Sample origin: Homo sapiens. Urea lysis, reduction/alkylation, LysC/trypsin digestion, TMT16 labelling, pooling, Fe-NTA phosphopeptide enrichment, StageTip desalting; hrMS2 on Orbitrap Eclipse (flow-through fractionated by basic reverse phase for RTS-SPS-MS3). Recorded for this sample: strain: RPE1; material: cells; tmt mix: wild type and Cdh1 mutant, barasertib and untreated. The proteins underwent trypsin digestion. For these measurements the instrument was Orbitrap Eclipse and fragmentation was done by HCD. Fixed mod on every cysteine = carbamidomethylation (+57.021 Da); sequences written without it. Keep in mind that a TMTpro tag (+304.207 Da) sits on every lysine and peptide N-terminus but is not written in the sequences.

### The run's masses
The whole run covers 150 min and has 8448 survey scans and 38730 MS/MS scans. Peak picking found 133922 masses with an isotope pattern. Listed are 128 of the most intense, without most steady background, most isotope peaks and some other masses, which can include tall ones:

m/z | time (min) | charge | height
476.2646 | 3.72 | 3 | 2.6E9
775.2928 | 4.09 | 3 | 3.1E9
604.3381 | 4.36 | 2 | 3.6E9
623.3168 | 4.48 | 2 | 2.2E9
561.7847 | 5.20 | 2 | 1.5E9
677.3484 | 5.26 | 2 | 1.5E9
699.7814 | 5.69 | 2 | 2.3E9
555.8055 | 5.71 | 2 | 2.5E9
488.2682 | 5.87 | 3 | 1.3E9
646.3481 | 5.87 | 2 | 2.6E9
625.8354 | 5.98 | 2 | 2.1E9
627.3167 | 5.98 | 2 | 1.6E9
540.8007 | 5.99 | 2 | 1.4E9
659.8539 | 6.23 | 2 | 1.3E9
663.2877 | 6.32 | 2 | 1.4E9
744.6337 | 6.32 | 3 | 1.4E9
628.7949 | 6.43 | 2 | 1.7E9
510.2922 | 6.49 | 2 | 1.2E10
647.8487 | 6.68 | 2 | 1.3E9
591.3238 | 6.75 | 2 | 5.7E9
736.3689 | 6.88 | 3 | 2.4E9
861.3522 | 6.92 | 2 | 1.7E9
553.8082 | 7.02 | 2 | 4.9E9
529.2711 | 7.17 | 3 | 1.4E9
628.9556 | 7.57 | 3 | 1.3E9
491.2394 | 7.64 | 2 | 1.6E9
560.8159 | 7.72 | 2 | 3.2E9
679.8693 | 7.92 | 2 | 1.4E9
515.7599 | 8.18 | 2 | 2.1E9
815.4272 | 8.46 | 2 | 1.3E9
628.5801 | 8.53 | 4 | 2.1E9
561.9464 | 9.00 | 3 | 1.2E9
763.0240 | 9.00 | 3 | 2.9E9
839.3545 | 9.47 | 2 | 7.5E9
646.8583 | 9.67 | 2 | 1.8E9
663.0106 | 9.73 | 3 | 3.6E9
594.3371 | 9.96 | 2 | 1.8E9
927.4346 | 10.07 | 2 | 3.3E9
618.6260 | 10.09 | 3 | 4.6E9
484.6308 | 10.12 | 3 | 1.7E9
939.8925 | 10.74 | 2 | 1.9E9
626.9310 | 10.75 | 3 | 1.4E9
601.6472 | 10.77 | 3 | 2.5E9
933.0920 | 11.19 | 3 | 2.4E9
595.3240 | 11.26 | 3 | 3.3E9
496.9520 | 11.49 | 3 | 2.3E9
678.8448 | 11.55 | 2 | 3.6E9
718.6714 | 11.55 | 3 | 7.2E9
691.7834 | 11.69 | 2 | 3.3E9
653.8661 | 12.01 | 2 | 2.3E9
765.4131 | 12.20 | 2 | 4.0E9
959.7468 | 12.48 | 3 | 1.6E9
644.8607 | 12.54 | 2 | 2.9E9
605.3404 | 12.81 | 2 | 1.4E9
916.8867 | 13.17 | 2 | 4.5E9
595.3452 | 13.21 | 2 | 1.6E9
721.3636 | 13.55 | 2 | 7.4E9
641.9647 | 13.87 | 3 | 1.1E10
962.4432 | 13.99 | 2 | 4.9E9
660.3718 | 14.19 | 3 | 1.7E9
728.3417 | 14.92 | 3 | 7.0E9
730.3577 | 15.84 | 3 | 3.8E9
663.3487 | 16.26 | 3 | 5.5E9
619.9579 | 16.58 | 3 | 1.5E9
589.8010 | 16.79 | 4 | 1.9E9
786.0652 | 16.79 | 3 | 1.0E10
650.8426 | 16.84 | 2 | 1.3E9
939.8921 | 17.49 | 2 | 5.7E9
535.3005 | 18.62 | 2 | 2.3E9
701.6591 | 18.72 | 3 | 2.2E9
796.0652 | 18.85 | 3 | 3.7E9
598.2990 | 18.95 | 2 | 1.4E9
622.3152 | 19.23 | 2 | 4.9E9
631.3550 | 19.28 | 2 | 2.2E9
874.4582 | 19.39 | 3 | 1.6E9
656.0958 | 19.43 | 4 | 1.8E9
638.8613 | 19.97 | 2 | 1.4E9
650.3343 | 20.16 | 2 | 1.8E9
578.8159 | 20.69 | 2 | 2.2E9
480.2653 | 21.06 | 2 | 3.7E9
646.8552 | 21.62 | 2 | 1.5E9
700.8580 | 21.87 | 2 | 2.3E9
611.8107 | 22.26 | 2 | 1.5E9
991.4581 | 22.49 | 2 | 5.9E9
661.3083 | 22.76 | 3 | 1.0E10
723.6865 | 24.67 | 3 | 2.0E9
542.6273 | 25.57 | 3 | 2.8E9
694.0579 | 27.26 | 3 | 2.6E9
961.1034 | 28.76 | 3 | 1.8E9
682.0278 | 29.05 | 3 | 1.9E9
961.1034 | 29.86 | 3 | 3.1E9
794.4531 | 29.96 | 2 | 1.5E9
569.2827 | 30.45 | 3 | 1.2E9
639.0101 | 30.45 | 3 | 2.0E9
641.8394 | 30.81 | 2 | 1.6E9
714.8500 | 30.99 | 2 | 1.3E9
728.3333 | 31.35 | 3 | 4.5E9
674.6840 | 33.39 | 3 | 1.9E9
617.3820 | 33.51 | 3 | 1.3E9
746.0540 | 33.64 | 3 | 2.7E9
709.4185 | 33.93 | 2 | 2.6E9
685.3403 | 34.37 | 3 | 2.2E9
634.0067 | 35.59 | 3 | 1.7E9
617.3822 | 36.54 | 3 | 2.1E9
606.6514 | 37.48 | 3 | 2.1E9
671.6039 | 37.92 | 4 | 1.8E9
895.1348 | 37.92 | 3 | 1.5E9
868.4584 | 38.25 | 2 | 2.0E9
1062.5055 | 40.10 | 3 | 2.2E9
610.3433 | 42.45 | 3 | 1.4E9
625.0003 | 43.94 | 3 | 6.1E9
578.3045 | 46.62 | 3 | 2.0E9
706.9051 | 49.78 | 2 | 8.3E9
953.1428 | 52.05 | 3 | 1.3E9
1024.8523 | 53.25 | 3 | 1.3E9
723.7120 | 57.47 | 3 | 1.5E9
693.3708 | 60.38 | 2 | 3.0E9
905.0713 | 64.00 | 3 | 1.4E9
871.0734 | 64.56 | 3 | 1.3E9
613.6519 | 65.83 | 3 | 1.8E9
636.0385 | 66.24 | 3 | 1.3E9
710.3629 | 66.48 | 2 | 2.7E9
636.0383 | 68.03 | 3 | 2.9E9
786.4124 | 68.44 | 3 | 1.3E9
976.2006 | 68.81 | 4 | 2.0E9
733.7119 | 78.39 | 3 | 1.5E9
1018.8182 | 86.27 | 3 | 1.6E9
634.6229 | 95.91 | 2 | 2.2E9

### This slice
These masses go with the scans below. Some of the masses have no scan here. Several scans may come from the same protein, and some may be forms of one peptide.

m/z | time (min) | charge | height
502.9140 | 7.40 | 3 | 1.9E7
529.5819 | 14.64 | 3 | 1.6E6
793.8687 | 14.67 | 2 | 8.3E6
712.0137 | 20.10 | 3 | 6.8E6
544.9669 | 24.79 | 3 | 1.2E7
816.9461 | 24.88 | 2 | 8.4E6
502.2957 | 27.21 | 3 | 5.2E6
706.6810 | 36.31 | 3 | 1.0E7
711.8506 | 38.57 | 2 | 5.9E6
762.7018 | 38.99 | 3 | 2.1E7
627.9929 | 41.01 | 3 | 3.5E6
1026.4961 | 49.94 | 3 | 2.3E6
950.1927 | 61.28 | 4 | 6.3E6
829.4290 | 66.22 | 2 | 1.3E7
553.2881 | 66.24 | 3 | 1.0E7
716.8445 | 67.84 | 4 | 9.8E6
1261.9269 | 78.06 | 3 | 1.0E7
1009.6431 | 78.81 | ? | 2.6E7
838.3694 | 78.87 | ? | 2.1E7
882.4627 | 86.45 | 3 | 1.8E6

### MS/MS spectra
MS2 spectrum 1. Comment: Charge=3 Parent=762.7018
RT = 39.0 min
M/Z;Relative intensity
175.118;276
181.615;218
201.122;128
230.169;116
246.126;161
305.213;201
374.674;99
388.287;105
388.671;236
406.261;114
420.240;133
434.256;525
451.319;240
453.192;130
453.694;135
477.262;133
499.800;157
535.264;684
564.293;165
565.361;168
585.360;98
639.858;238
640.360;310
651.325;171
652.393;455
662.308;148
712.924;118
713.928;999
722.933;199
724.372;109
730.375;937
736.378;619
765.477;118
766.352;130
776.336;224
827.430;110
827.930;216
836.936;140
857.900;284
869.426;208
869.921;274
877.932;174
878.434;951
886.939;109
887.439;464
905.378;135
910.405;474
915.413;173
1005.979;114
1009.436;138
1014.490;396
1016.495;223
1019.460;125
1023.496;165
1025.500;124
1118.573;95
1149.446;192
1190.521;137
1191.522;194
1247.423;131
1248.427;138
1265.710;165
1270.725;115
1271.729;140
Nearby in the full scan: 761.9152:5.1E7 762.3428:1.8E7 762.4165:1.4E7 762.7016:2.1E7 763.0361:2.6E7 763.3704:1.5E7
Sequence: EPPTIRPNS[+79.9663]PYDLCSR
Reliability: 90%
Not ruled out: none close
From: Ubiquitin carboxyl-terminal hydrolase 28 (USP28, Q96RU2)
Ion assignments: y(1)+ (175.118); y(4)+ (535.264); y(7)+ (910.405); b(1)+ (434.256); b(6)++ (499.800); y(10)-H3PO4+ (1190.521); y(15)-H3PO4++ (877.932); b(9)-H3PO4++ (639.858); b(12)-H3PO4++ (827.430); a(1)+ (406.261); tag ion (305.213); b(9)-H3PO4++ 13C (640.360); b(12)-H3PO4++ 13C (827.930); y(10)-H3PO4+ 13C (1191.522)

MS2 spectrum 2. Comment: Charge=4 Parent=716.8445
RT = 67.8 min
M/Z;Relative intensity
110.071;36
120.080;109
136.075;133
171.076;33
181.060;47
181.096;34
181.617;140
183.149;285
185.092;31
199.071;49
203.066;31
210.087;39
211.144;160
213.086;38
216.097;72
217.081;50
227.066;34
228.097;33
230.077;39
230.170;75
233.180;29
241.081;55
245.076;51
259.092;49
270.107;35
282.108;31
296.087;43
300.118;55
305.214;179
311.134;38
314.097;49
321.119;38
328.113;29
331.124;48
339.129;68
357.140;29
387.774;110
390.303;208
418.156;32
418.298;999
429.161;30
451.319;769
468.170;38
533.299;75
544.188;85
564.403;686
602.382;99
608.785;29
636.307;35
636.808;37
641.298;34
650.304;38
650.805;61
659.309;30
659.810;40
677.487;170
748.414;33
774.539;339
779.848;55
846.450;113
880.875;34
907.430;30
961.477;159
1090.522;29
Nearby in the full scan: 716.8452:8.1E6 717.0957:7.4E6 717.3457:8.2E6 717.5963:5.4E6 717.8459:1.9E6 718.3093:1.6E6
Sequence: LPSDEDES[+79.9663]GTEESDNTPLLK
Reliability: 75%
Not ruled out: LPSDEDESGT[+79.9663]EESDNTPLLK (5%); LPSDEDESGTEESDNT[+79.9663]PLLK (5%)
The site of the modification is ambiguous.
From: Kinase D-interacting substrate of 220 kDa (KIDINS220, Q9ULH0)
Ion assignments (first sequence): y(1)+ (451.319); y(2)+ (564.403); y(3)+ (677.487); y(4)+ (774.539); y(4)++ (387.774); b(1)+ (418.298); b(3)+ (602.382); b(5)+ (846.450); b(6)+ (961.477); b(7)+ (1090.522); a(1)+ (390.303); PL-CO internal (183.149); PS internal (185.092); ES-H2O internal (199.071); SD internal (203.066); PL internal (211.144); NT internal (216.097); ES internal (217.081); DE-H2O internal (227.066); DN internal (230.077); EE-H2O internal (241.081); DE internal (245.076); EE internal (259.092); PSD-H2O internal (282.108); PSD internal (300.118); DNT internal (331.124); SDNT internal (418.156); PSDE internal (429.161); PSDED internal (544.188); tag ion (305.214)

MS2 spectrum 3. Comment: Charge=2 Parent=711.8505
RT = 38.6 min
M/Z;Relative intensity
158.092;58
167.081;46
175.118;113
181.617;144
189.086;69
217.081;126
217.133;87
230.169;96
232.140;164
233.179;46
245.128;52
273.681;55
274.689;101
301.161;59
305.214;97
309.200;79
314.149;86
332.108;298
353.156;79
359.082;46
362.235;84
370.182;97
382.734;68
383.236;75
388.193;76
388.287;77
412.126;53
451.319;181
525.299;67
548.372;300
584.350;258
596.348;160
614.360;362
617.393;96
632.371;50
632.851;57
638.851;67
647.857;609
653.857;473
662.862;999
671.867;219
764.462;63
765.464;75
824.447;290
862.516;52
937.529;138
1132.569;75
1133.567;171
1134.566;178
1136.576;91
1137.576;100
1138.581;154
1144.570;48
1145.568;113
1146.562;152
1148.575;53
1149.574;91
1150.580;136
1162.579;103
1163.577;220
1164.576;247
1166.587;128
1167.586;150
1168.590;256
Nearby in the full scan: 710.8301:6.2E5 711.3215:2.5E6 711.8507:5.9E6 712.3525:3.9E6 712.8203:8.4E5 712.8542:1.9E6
Sequence: GYADLISS[+79.9663]GR
Reliability: 95%
Not ruled out: GYADLIS[+79.9663]SGR (5%)
The site of the modification is ambiguous.
From: Phospholipid-transporting ATPase IC (ATP8B1, O43520)
Ion assignments (first sequence): y(1)+ (175.118); y(2)+ (232.140); b(1)+ (362.235); b(2)+ (525.299); b(5)+ (824.447); b(6)+ (937.529); y(1)-NH3+ (158.092); y(3)-H3PO4+ (301.161); y(4)-H3PO4+ (388.193); y(6)-H3PO4+ (614.360); parent-H3PO4++ (662.862); tag ion (305.214)

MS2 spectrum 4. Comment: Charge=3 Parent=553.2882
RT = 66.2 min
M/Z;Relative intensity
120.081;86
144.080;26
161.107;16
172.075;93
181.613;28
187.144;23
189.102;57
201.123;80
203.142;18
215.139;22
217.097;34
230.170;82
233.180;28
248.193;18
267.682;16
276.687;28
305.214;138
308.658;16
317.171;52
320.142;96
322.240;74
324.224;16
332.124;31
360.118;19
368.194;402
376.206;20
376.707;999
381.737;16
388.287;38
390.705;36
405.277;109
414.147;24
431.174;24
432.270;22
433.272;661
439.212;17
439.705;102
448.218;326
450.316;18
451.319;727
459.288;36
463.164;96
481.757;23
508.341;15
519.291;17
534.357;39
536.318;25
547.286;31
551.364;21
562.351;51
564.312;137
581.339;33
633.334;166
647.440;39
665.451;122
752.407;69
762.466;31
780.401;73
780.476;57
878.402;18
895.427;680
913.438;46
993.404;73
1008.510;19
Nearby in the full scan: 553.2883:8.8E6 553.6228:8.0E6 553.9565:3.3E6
Sequence: QMS[+79.9663]FDLTK
Reliability: 99%
Not ruled out: none close
From: Kinase D-interacting substrate of 220 kDa (KIDINS220, Q9ULH0)
Ion assignments: y(1)+ (451.319); y(2)++ (276.687); y(3)+ (665.451); y(4)+ (780.476); b(1)+ (433.272); b(2)+ (564.312); b(5)+ (993.404); y(2)-H2O+ (534.357); y(2)-H2O++ (267.682); y(3)-H2O+ (647.440); y(3)-H2O++ (324.224); y(4)-H2O+ (762.466); y(4)-H2O++ (381.737); b(3)-H3PO4+ (633.334); b(4)-H3PO4+ (780.401); b(5)-H3PO4+ (895.427); b(6)-H3PO4+ (1008.510); a(1)+ (405.277); a(2)+ (536.318); parent-H2O+++ (547.286); LT-CO internal (187.144); LT internal (215.139); immonium F (120.081); tag ion (305.214)

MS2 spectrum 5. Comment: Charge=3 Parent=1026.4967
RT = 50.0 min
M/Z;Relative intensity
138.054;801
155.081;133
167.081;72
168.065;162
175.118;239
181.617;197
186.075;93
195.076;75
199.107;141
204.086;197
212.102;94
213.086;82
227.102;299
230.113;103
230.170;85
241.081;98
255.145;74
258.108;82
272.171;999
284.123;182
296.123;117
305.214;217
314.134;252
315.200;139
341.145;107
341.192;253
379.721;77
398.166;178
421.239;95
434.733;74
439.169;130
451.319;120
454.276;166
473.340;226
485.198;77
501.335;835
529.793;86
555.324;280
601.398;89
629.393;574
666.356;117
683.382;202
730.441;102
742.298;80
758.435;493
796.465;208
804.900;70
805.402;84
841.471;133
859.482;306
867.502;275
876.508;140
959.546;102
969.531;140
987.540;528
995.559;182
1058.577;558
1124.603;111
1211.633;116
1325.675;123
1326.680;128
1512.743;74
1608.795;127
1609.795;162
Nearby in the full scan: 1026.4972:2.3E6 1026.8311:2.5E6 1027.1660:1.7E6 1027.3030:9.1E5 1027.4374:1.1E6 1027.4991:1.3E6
Sequence: PVQETQAPESPGENSEQALQTLS[+79.9663]PR
Reliability: 99%
Not ruled out: none close
From: Mitochondrial antiviral-signaling protein (MAVS, Q7Z434)
Ion assignments: y(1)+ (175.118); y(2)+ (272.171); y(3)+ (439.169); b(2)+ (501.335); b(3)+ (629.393); b(4)+ (758.435); b(5)+ (859.482); b(6)+ (987.540); b(7)+ (1058.577); y(2)-NH3+ (255.145); y(3)-H3PO4+ (341.192); y(4)-H3PO4+ (454.276); y(5)-H3PO4+ (555.324); y(6)-H3PO4+ (683.382); y(7)-H3PO4+ (796.465); y(8)-H3PO4+ (867.502); y(9)-H3PO4+ (995.559); y(10)-H3PO4+ (1124.603); y(11)-H3PO4+ (1211.633); y(12)-H3PO4+ (1325.675); y(15)-H3PO4+ (1608.795); y(15)-H3PO4++ (804.900); b(5)-H2O+ (841.471); b(6)-H2O+ (969.531); a(2)+ (473.340); a(3)+ (601.398); a(4)+ (730.441); a(6)+ (959.546); PG internal (155.081); PE-CO internal (199.107); TQ-H2O internal (212.102); PE internal (227.102); TQ internal (230.113); QE internal (258.108); PGE internal (284.123); PES-H2O internal (296.123); PES internal (314.134); PGEN internal (398.166); PGENS internal (485.198); tag ion (305.214); y(15)-H3PO4++ 13C (805.402); y(12)-H3PO4+ 13C (1326.680); y(15)-H3PO4+ 13C (1609.795)

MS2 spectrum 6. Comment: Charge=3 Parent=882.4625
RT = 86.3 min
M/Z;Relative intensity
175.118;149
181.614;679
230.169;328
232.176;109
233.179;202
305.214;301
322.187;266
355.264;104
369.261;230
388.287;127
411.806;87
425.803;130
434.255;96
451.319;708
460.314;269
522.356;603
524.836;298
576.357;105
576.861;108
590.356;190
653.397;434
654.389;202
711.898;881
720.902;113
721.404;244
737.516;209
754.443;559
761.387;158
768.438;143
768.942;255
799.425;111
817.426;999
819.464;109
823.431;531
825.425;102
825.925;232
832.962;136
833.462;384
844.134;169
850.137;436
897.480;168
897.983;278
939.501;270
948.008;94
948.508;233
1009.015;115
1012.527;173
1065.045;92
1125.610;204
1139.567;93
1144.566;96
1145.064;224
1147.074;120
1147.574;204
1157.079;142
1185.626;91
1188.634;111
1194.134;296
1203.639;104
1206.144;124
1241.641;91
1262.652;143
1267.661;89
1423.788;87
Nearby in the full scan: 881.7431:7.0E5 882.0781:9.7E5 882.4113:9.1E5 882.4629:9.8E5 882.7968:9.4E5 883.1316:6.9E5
Sequence: KLS[+79.9663]EMQDLEETMAK
Reliability: 99%
Not ruled out: none close
From: Centrosomal protein of 135 kDa (CEP135, Q66GS9)
Ion assignments: y(1)+ (451.319); y(2)+ (522.356); y(3)+ (653.397); y(4)+ (754.443); y(6)+ (1012.527); y(7)+ (1125.610); b(1)+ (737.516); b(1)++ (369.261); b(2)++ (425.803); b(8)++ (817.426); b(3)-H3PO4++ (460.314); b(4)-H3PO4++ (524.836); b(5)-H3PO4++ (590.356); b(6)-H3PO4++ (654.389); b(7)-H3PO4++ (711.898); b(8)-H3PO4++ (768.438); b(9)-H3PO4++ (832.962); b(10)-H3PO4++ (897.480); b(11)-H3PO4++ (948.008); tag ion (305.214); b(8)-H3PO4++ 13C (768.942); b(10)-H3PO4++ 13C (897.983)

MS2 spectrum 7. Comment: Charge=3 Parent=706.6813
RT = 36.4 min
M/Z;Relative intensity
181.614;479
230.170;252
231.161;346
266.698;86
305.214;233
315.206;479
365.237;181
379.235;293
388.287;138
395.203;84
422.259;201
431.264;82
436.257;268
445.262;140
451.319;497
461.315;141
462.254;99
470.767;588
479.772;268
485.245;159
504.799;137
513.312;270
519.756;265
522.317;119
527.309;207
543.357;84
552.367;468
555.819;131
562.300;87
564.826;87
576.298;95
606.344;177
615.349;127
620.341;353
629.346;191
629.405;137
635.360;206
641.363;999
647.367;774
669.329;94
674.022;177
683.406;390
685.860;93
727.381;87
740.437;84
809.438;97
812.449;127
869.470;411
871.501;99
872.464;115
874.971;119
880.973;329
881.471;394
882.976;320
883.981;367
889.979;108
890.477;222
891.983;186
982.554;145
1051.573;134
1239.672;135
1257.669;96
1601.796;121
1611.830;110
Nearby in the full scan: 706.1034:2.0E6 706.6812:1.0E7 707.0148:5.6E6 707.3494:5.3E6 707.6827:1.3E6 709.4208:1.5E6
Sequence: RVS[+79.9663]QNS[+79.9663]LGEMTK
Reliability: 99%
Not ruled out: none close
From: Kinase D-interacting substrate of 220 kDa (KIDINS220, Q9ULH0)
Ion assignments: y(1)+ (451.319); y(2)+ (552.367); y(3)+ (683.406); y(4)+ (812.449); y(5)+ (869.470); y(6)+ (982.554); b(1)+ (461.315); b(1)++ (231.161); b(3)+ (727.381); b(5)++ (485.245); y(7)-H3PO4+ (1051.573); b(2)-NH3+ (543.357); b(3)-H3PO4+ (629.405); b(3)-H3PO4++ (315.206); b(4)-H3PO4++ (379.235); b(5)-H3PO4+ (871.501); b(5)-H3PO4++ (436.257); b(6)-H3PO4++ (519.756); b(7)-H3PO4++ (576.298); b(9)-H3PO4++ (669.329); parent-H3PO4+++ (674.022); tag ion (305.214)

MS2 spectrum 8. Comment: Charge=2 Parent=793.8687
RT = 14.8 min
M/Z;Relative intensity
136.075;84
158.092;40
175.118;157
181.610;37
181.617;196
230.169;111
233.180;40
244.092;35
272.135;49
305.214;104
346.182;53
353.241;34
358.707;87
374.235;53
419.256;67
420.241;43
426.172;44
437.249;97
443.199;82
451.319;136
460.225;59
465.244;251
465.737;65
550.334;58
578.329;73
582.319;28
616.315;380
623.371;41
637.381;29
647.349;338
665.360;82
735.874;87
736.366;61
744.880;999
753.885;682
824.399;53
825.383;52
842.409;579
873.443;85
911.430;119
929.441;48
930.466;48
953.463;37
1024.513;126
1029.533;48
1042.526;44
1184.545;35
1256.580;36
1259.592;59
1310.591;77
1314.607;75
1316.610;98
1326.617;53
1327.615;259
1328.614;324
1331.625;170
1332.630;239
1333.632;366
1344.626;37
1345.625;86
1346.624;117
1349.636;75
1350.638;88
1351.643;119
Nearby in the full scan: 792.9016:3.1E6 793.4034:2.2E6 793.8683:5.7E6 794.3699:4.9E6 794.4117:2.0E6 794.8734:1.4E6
Sequence: CIS[+79.9663]PEGVNGNR
Reliability: 99%
Not ruled out: none close
From: Serine/threonine-protein kinase DCLK2 (DCLK2, Q8N568)
Ion assignments: y(1)+ (175.118); y(3)+ (346.182); y(4)+ (460.225); y(6)+ (616.315); y(8)+ (842.409); b(1)+ (465.244); b(2)+ (578.329); y(1)-NH3+ (158.092); y(2)-NH3+ (272.135); y(4)-NH3+ (443.199); y(8)-H2O+ (824.399); y(8)-NH3+ (825.383); y(9)-H3PO4+ (911.430); y(10)-H3PO4+ (1024.513); b(3)-H3PO4+ (647.349); b(5)-H3PO4+ (873.443); b(6)-H3PO4+ (930.466); b(7)-H3PO4+ (1029.533); a(1)+ (437.249); a(2)+ (550.334); parent-H3PO4++ (744.880); tag ion (305.214)

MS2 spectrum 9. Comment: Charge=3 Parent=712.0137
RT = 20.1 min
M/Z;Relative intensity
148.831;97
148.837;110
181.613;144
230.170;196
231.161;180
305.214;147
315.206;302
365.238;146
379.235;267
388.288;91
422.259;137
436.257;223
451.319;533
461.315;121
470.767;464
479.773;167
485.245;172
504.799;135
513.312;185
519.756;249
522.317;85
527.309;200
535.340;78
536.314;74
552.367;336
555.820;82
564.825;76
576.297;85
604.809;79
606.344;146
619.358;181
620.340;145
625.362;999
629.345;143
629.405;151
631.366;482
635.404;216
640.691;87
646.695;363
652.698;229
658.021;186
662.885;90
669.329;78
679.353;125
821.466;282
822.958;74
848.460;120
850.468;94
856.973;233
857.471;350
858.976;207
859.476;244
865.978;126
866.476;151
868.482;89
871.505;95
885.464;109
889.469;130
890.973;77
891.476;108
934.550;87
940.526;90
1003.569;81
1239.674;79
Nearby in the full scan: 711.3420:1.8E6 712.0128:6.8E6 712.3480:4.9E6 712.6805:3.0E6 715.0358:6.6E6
Against scan 7, the neutral mass is about 16.00 Da heavier. The peaks in common include that scan's b(1)+, b(1)++, b(5)++, y(1)+ and y(2)+. Shifted by that mass: scan 7's y(5)+ to 885.464.
Sequence: RVS[+79.9663]QNS[+79.9663]LGEM[+15.9949]TK
Reliability: 99%
Not ruled out: none close
From: Kinase D-interacting substrate of 220 kDa (KIDINS220, Q9ULH0)
Ion assignments: y(1)+ (451.319); y(2)+ (552.367); y(5)+ (885.464); b(1)+ (461.315); b(1)++ (231.161); b(5)++ (485.245); y(2)-NH3+ (535.340); y(3)-CH4SO+ (635.404); y(5)-CH4SO+ (821.466); y(6)-CH4SO+ (934.550); b(3)-H3PO4+ (629.405); b(3)-H3PO4++ (315.206); b(4)-H3PO4++ (379.235); b(5)-H3PO4+ (871.505); b(5)-H3PO4++ (436.257); b(6)-H3PO4++ (519.756); b(7)-H3PO4++ (576.297); b(8)-H3PO4++ (604.809); b(9)-H3PO4++ (669.329); parent-H3PO4+++ (679.353); tag ion (305.214)

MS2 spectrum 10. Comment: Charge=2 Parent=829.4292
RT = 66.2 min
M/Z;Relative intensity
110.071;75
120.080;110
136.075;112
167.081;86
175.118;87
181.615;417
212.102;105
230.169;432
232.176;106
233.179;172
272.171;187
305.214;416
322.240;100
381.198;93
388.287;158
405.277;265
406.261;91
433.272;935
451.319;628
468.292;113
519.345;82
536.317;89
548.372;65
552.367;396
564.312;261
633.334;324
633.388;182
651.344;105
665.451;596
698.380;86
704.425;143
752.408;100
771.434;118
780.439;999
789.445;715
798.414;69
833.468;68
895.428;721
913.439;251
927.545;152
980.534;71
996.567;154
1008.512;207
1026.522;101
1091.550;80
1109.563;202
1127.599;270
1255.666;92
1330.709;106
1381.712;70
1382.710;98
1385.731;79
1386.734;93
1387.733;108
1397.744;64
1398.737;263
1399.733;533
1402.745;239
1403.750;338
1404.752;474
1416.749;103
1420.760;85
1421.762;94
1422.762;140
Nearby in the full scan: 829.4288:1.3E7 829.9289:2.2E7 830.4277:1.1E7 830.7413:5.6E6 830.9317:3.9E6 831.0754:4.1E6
The same neutral mass as scan 4, in a different charge state and at about the same time. Shared peaks include that scan's b(1)+, b(2)+, y(1)+ and y(3)+.
Sequence: QMS[+79.9663]FDLTK
Reliability: 99%
Not ruled out: none close
From: Kinase D-interacting substrate of 220 kDa (KIDINS220, Q9ULH0)
Ion assignments: y(1)+ (451.319); y(2)+ (552.367); y(3)+ (665.451); y(5)+ (927.545); b(1)+ (433.272); b(2)+ (564.312); y(6)-H3PO4+ (996.567); y(7)-H3PO4+ (1127.599); b(3)-H3PO4+ (633.334); b(5)-H3PO4+ (895.428); b(6)-H3PO4+ (1008.512); b(7)-H3PO4+ (1109.563); a(1)+ (405.277); a(2)+ (536.317); parent-H3PO4++ (780.439); immonium F (120.080); tag ion (305.214)

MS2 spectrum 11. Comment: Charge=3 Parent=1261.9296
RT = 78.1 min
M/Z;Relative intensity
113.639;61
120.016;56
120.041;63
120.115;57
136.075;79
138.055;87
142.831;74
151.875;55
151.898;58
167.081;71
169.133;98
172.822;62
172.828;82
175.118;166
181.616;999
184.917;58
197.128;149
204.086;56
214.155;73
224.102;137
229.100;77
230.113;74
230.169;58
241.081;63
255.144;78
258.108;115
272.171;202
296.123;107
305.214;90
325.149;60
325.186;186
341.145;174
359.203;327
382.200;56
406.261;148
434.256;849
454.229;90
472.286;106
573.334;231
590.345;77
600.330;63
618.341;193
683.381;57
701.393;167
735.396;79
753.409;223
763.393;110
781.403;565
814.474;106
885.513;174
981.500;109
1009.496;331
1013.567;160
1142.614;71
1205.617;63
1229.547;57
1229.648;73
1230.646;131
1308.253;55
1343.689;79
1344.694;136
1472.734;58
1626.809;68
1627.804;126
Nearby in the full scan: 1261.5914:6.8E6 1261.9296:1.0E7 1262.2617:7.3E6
Sequence: EPSYPMPVQETQAPES[+79.9663]PGENSEQALQTLSPR with an M+2 precursor
Reliability: 80%
Not ruled out: EPSYPMPVQET[+79.9663]QAPESPGENSEQALQTLSPR with an M+2 precursor (15%)
The site of the modification is ambiguous.
From: Mitochondrial antiviral-signaling protein (MAVS, Q7Z434)
Ion assignments (first sequence): y(1)+ (175.118); y(2)+ (272.171); y(3)+ (359.203); y(4)+ (472.286); y(5)+ (573.334); y(6)+ (701.393); y(7)+ (814.474); y(8)+ (885.513); y(9)+ (1013.567); y(10)+ (1142.614); y(11)+ (1229.648); y(12)+ (1343.689); y(13)+ (1472.734); y(15)+ (1626.809); b(1)+ (434.256); b(3)+ (618.341); b(4)+ (781.403); b(6)+ (1009.496); b(8)+ (1205.617); y(2)-NH3+ (255.144); y(6)-H2O+ (683.381); b(3)-H2O+ (600.330); b(4)-H2O+ (763.393); a(1)+ (406.261); a(3)+ (590.345); a(4)+ (753.409); a(6)+ (981.500); PV-CO internal (169.133); PV internal (197.128); PM internal (229.100); TQ internal (230.113); QE internal (258.108); PVQ internal (325.186); PVQE internal (454.229); immonium Y (136.075); tag ion (305.214); y(11)+ 13C (1230.646); y(12)+ 13C (1344.694); y(15)+ 13C (1627.804)

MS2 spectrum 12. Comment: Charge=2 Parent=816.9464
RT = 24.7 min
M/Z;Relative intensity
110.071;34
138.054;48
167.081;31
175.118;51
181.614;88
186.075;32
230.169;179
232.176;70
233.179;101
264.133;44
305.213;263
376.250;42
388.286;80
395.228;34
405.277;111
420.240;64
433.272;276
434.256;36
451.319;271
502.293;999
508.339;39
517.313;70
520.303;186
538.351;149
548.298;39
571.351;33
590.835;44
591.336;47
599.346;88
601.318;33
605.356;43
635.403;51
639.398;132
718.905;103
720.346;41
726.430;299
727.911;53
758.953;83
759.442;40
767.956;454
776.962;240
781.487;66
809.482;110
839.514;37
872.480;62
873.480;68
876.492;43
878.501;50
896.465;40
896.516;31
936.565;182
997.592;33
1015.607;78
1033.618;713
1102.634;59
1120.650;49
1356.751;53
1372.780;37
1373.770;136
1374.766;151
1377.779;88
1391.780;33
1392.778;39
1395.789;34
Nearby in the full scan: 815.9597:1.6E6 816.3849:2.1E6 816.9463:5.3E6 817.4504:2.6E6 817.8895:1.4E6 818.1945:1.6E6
Sequence: QS[+79.9663]PPISTSK
Reliability: 99%
Not ruled out: none close
From: Dual specificity protein kinase TTK (TTK, P33981)
Ion assignments: y(1)+ (451.319); y(2)+ (538.351); y(3)+ (639.398); y(4)+ (726.430); y(5)+ (839.514); y(6)+ (936.565); y(7)+ (1033.618); y(7)++ (517.313); b(1)+ (433.272); y(7)-H2O+ (1015.607); y(8)-H3PO4+ (1102.634); b(2)-H3PO4+ (502.293); b(3)-H3PO4+ (599.346); b(5)-H3PO4+ (809.482); b(6)-H3PO4+ (896.516); a(1)+ (405.277); parent-H3PO4++ (767.956); PPIS internal (395.228); tag ion (305.213)

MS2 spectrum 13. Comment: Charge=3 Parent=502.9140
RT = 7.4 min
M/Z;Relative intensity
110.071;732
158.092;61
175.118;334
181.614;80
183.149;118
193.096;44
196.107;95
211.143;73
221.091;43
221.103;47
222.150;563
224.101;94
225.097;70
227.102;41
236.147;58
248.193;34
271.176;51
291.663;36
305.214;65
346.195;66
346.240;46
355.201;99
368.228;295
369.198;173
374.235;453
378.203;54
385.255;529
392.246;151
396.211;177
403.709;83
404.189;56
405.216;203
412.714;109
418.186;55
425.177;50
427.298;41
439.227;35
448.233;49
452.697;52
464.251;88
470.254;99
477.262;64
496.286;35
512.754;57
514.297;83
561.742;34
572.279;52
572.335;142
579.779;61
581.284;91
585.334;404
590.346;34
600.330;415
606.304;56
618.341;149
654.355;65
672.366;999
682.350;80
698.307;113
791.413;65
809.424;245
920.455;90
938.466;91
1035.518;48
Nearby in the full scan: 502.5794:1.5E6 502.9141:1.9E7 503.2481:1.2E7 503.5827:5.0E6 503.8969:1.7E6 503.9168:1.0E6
Sequence: S[+79.9663]PEHSAEPIR
Reliability: 99%
Not ruled out: none close
From: Kinase D-interacting substrate of 220 kDa (KIDINS220, Q9ULH0)
Ion assignments: y(1)+ (175.118); y(3)+ (385.255); y(4)+ (514.297); y(5)+ (585.334); y(6)+ (672.366); y(7)+ (809.424); y(7)++ (405.216); y(8)+ (938.466); y(9)+ (1035.518); b(3)+ (698.307); b(4)++ (418.186); b(7)++ (561.742); y(1)-NH3+ (158.092); y(2)-NH3+ (271.176); y(3)-NH3+ (368.228); y(4)-H2O+ (496.286); y(6)-H2O+ (654.355); y(7)-H2O+ (791.413); y(7)-H2O++ (396.211); y(8)-H2O+ (920.455); b(3)-H3PO4+ (600.330); b(4)-H3PO4++ (369.198); b(5)-H3PO4++ (412.714); b(5)-H2O++ (452.697); b(6)-H3PO4++ (448.233); b(7)-H3PO4++ (512.754); parent-H3PO4+++ (470.254); PI-CO internal (183.149); PI internal (211.143); HS internal (225.097); PE internal (227.102); EHSA internal (425.177); immonium H (110.071); tag ion (305.214)

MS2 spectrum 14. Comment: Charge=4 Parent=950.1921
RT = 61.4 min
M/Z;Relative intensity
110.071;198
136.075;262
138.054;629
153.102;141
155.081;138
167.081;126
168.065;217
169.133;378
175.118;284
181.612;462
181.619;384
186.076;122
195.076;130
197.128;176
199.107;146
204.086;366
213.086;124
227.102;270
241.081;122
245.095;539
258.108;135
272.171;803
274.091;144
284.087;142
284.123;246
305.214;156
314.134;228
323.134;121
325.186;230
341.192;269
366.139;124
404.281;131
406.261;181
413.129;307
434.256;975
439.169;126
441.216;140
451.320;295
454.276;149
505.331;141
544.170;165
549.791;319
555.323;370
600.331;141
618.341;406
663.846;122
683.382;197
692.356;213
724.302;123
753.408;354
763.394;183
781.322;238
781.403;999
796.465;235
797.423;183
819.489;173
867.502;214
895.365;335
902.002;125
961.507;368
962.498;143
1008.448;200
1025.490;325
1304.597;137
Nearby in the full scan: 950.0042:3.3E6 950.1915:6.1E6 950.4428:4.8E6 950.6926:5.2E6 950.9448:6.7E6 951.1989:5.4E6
Compared with scan 5, the neutral mass is about 720.27 Da heavier. The peaks in common include scan 5's y(1)+, y(2)+ and y(3)+.
Sequence: EPSYPM[+15.9949]PVQETQAPESPGENSEQALQTLS[+79.9663]PR
Reliability: 90%
Not ruled out: none close
From: Mitochondrial antiviral-signaling protein (MAVS, Q7Z434)
Ion assignments: y(1)+ (175.118); y(2)+ (272.171); y(3)+ (439.169); b(1)+ (434.256); b(3)+ (618.341); b(4)+ (781.403); b(6)+ (1025.490); y(3)-H3PO4+ (341.192); y(4)-H3PO4+ (454.276); y(5)-H3PO4+ (555.323); y(6)-H3PO4+ (683.382); y(7)-H3PO4+ (796.465); y(8)-H3PO4+ (867.502); b(3)-H2O+ (600.331); b(4)-H2O+ (763.394); a(1)+ (406.261); a(4)+ (753.408); PGE internal (284.123); PES internal (314.134); PVQ internal (325.186); PM[+15.9949]PV internal (441.216); immonium Y (136.075); tag ion (305.214)

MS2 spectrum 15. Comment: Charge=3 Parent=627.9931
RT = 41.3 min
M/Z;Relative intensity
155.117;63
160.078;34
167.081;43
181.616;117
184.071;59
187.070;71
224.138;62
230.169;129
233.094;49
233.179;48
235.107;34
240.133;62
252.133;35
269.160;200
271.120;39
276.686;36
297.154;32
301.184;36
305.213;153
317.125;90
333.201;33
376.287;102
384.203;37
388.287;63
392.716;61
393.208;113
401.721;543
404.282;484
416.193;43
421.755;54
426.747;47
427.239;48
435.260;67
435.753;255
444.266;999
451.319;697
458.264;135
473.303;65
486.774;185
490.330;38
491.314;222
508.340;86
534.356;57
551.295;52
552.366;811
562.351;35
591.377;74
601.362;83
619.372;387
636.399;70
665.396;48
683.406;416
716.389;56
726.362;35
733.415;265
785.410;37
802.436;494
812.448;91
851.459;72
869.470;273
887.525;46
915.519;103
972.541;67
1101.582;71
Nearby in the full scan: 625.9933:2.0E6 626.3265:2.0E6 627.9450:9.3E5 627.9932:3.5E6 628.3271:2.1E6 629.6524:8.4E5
Compared with scan 7, this peptide measures about 236.06 Da lighter. The peaks in common include that scan's y(1)+, y(2)+, y(3)+, y(4)+ and y(5)+. Shifted by that mass: scan 7's b(3)+ to 491.314 (b(2)+ here).
Sequence: VSQNS[+79.9663]LGEMTK
Reliability: 99%
Not ruled out: none close
From: Kinase D-interacting substrate of 220 kDa (KIDINS220, Q9ULH0)
Ion assignments: y(1)+ (451.319); y(2)+ (552.366); y(2)++ (276.686); y(3)+ (683.406); y(4)+ (812.448); y(5)+ (869.470); b(1)+ (404.282); b(2)+ (491.314); b(3)+ (619.372); b(4)+ (733.415); y(2)-H2O+ (534.356); y(3)-H2O+ (665.396); y(3)-H2O++ (333.201); y(5)-H2O+ (851.459); b(2)-H2O+ (473.303); b(3)-H2O+ (601.362); b(4)-NH3+ (716.389); b(5)-H3PO4+ (802.436); b(6)-H3PO4+ (915.519); b(7)-H3PO4+ (972.541); b(8)-H3PO4+ (1101.582); a(1)+ (376.287); a(3)+ (591.377); GE internal (187.070); MT internal (233.094); tag ion (305.213)

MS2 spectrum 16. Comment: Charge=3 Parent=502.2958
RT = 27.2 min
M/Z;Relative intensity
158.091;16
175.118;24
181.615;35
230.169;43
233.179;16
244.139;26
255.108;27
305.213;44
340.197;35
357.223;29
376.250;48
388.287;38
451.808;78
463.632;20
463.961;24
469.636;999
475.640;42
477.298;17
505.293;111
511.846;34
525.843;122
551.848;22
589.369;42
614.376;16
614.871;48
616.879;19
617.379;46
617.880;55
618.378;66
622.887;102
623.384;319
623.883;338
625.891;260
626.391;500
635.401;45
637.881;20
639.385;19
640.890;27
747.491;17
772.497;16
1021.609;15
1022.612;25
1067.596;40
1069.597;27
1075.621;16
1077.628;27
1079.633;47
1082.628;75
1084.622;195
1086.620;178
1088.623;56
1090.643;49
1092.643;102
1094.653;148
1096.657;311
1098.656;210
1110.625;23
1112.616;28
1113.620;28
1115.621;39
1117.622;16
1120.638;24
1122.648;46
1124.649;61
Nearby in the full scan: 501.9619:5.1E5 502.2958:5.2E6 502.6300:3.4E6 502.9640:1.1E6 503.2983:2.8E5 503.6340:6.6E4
Sequence: AELKLS[+79.9663]R
Reliability: 90%
Not ruled out: none close
From: Ankyrin repeat and SAM domain-containing protein 1A (ANKS1A, Q92625)
Ion assignments: y(1)+ (175.118); b(1)+ (376.250); b(2)+ (505.293); b(3)+ (618.378); b(4)++ (525.843); y(1)-NH3+ (158.091); y(2)-H3PO4+ (244.139); y(3)-H3PO4+ (357.223); y(5)-H3PO4++ (451.808); a(2)+ (477.298); parent-H3PO4+++ (469.636); tag ion (305.213)

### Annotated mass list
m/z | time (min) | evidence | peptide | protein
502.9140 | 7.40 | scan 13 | S[+79.9663]PEHSAEPIR | KIDINS220
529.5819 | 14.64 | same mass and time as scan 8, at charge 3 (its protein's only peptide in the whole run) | CIS[+79.9663]PEGVNGNR | DCLK2 (rests on one peptide)
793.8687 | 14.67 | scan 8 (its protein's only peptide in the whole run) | CIS[+79.9663]PEGVNGNR | DCLK2 (rests on one peptide)
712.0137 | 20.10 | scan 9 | RVS[+79.9663]QNS[+79.9663]LGEM[+15.9949]TK | KIDINS220
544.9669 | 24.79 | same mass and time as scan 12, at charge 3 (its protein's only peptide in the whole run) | QS[+79.9663]PPISTSK | TTK (rests on one peptide)
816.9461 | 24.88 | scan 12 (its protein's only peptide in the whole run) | QS[+79.9663]PPISTSK | TTK (rests on one peptide)
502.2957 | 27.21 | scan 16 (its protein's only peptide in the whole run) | AELKLS[+79.9663]R | ANKS1A (rests on one peptide)
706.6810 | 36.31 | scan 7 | RVS[+79.9663]QNS[+79.9663]LGEMTK | KIDINS220
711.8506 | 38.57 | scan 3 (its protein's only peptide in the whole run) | GYADLISS[+79.9663]GR (site uncertain) | ATP8B1 (rests on one peptide)
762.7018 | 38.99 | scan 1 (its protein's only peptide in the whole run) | EPPTIRPNS[+79.9663]PYDLCSR | USP28 (rests on one peptide)
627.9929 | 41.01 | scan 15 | VSQNS[+79.9663]LGEMTK | KIDINS220
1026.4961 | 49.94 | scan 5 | PVQETQAPESPGENSEQALQTLS[+79.9663]PR | MAVS
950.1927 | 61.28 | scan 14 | EPSYPM[+15.9949]PVQETQAPESPGENSEQALQTLS[+79.9663]PR | MAVS
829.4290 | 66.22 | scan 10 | QMS[+79.9663]FDLTK | KIDINS220
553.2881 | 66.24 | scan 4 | QMS[+79.9663]FDLTK | KIDINS220
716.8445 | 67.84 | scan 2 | LPSDEDES[+79.9663]GTEESDNTPLLK (site uncertain) | KIDINS220
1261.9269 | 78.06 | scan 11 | EPSYPMPVQETQAPES[+79.9663]PGENSEQALQTLSPR with an M+2 precursor (site uncertain) | MAVS
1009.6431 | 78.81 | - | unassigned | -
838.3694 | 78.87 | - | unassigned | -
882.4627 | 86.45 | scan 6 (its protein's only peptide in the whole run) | KLS[+79.9663]EMQDLEETMAK | CEP135 (rests on one peptide)

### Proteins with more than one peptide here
- Scans 2, 4, 7, 9, 10, 13 and 15: 5 peptides of Kinase D-interacting substrate of 220 kDa (KIDINS220, Q9ULH0). These scans cover residues 880-891, 916-923, 1519-1538 and 1555-1564 of its 1771 residues.
- Scans 5, 11 and 14: 2 peptides of Mitochondrial antiviral-signaling protein (MAVS, Q7Z434). These scans cover residues 137-167 of its 540 residues.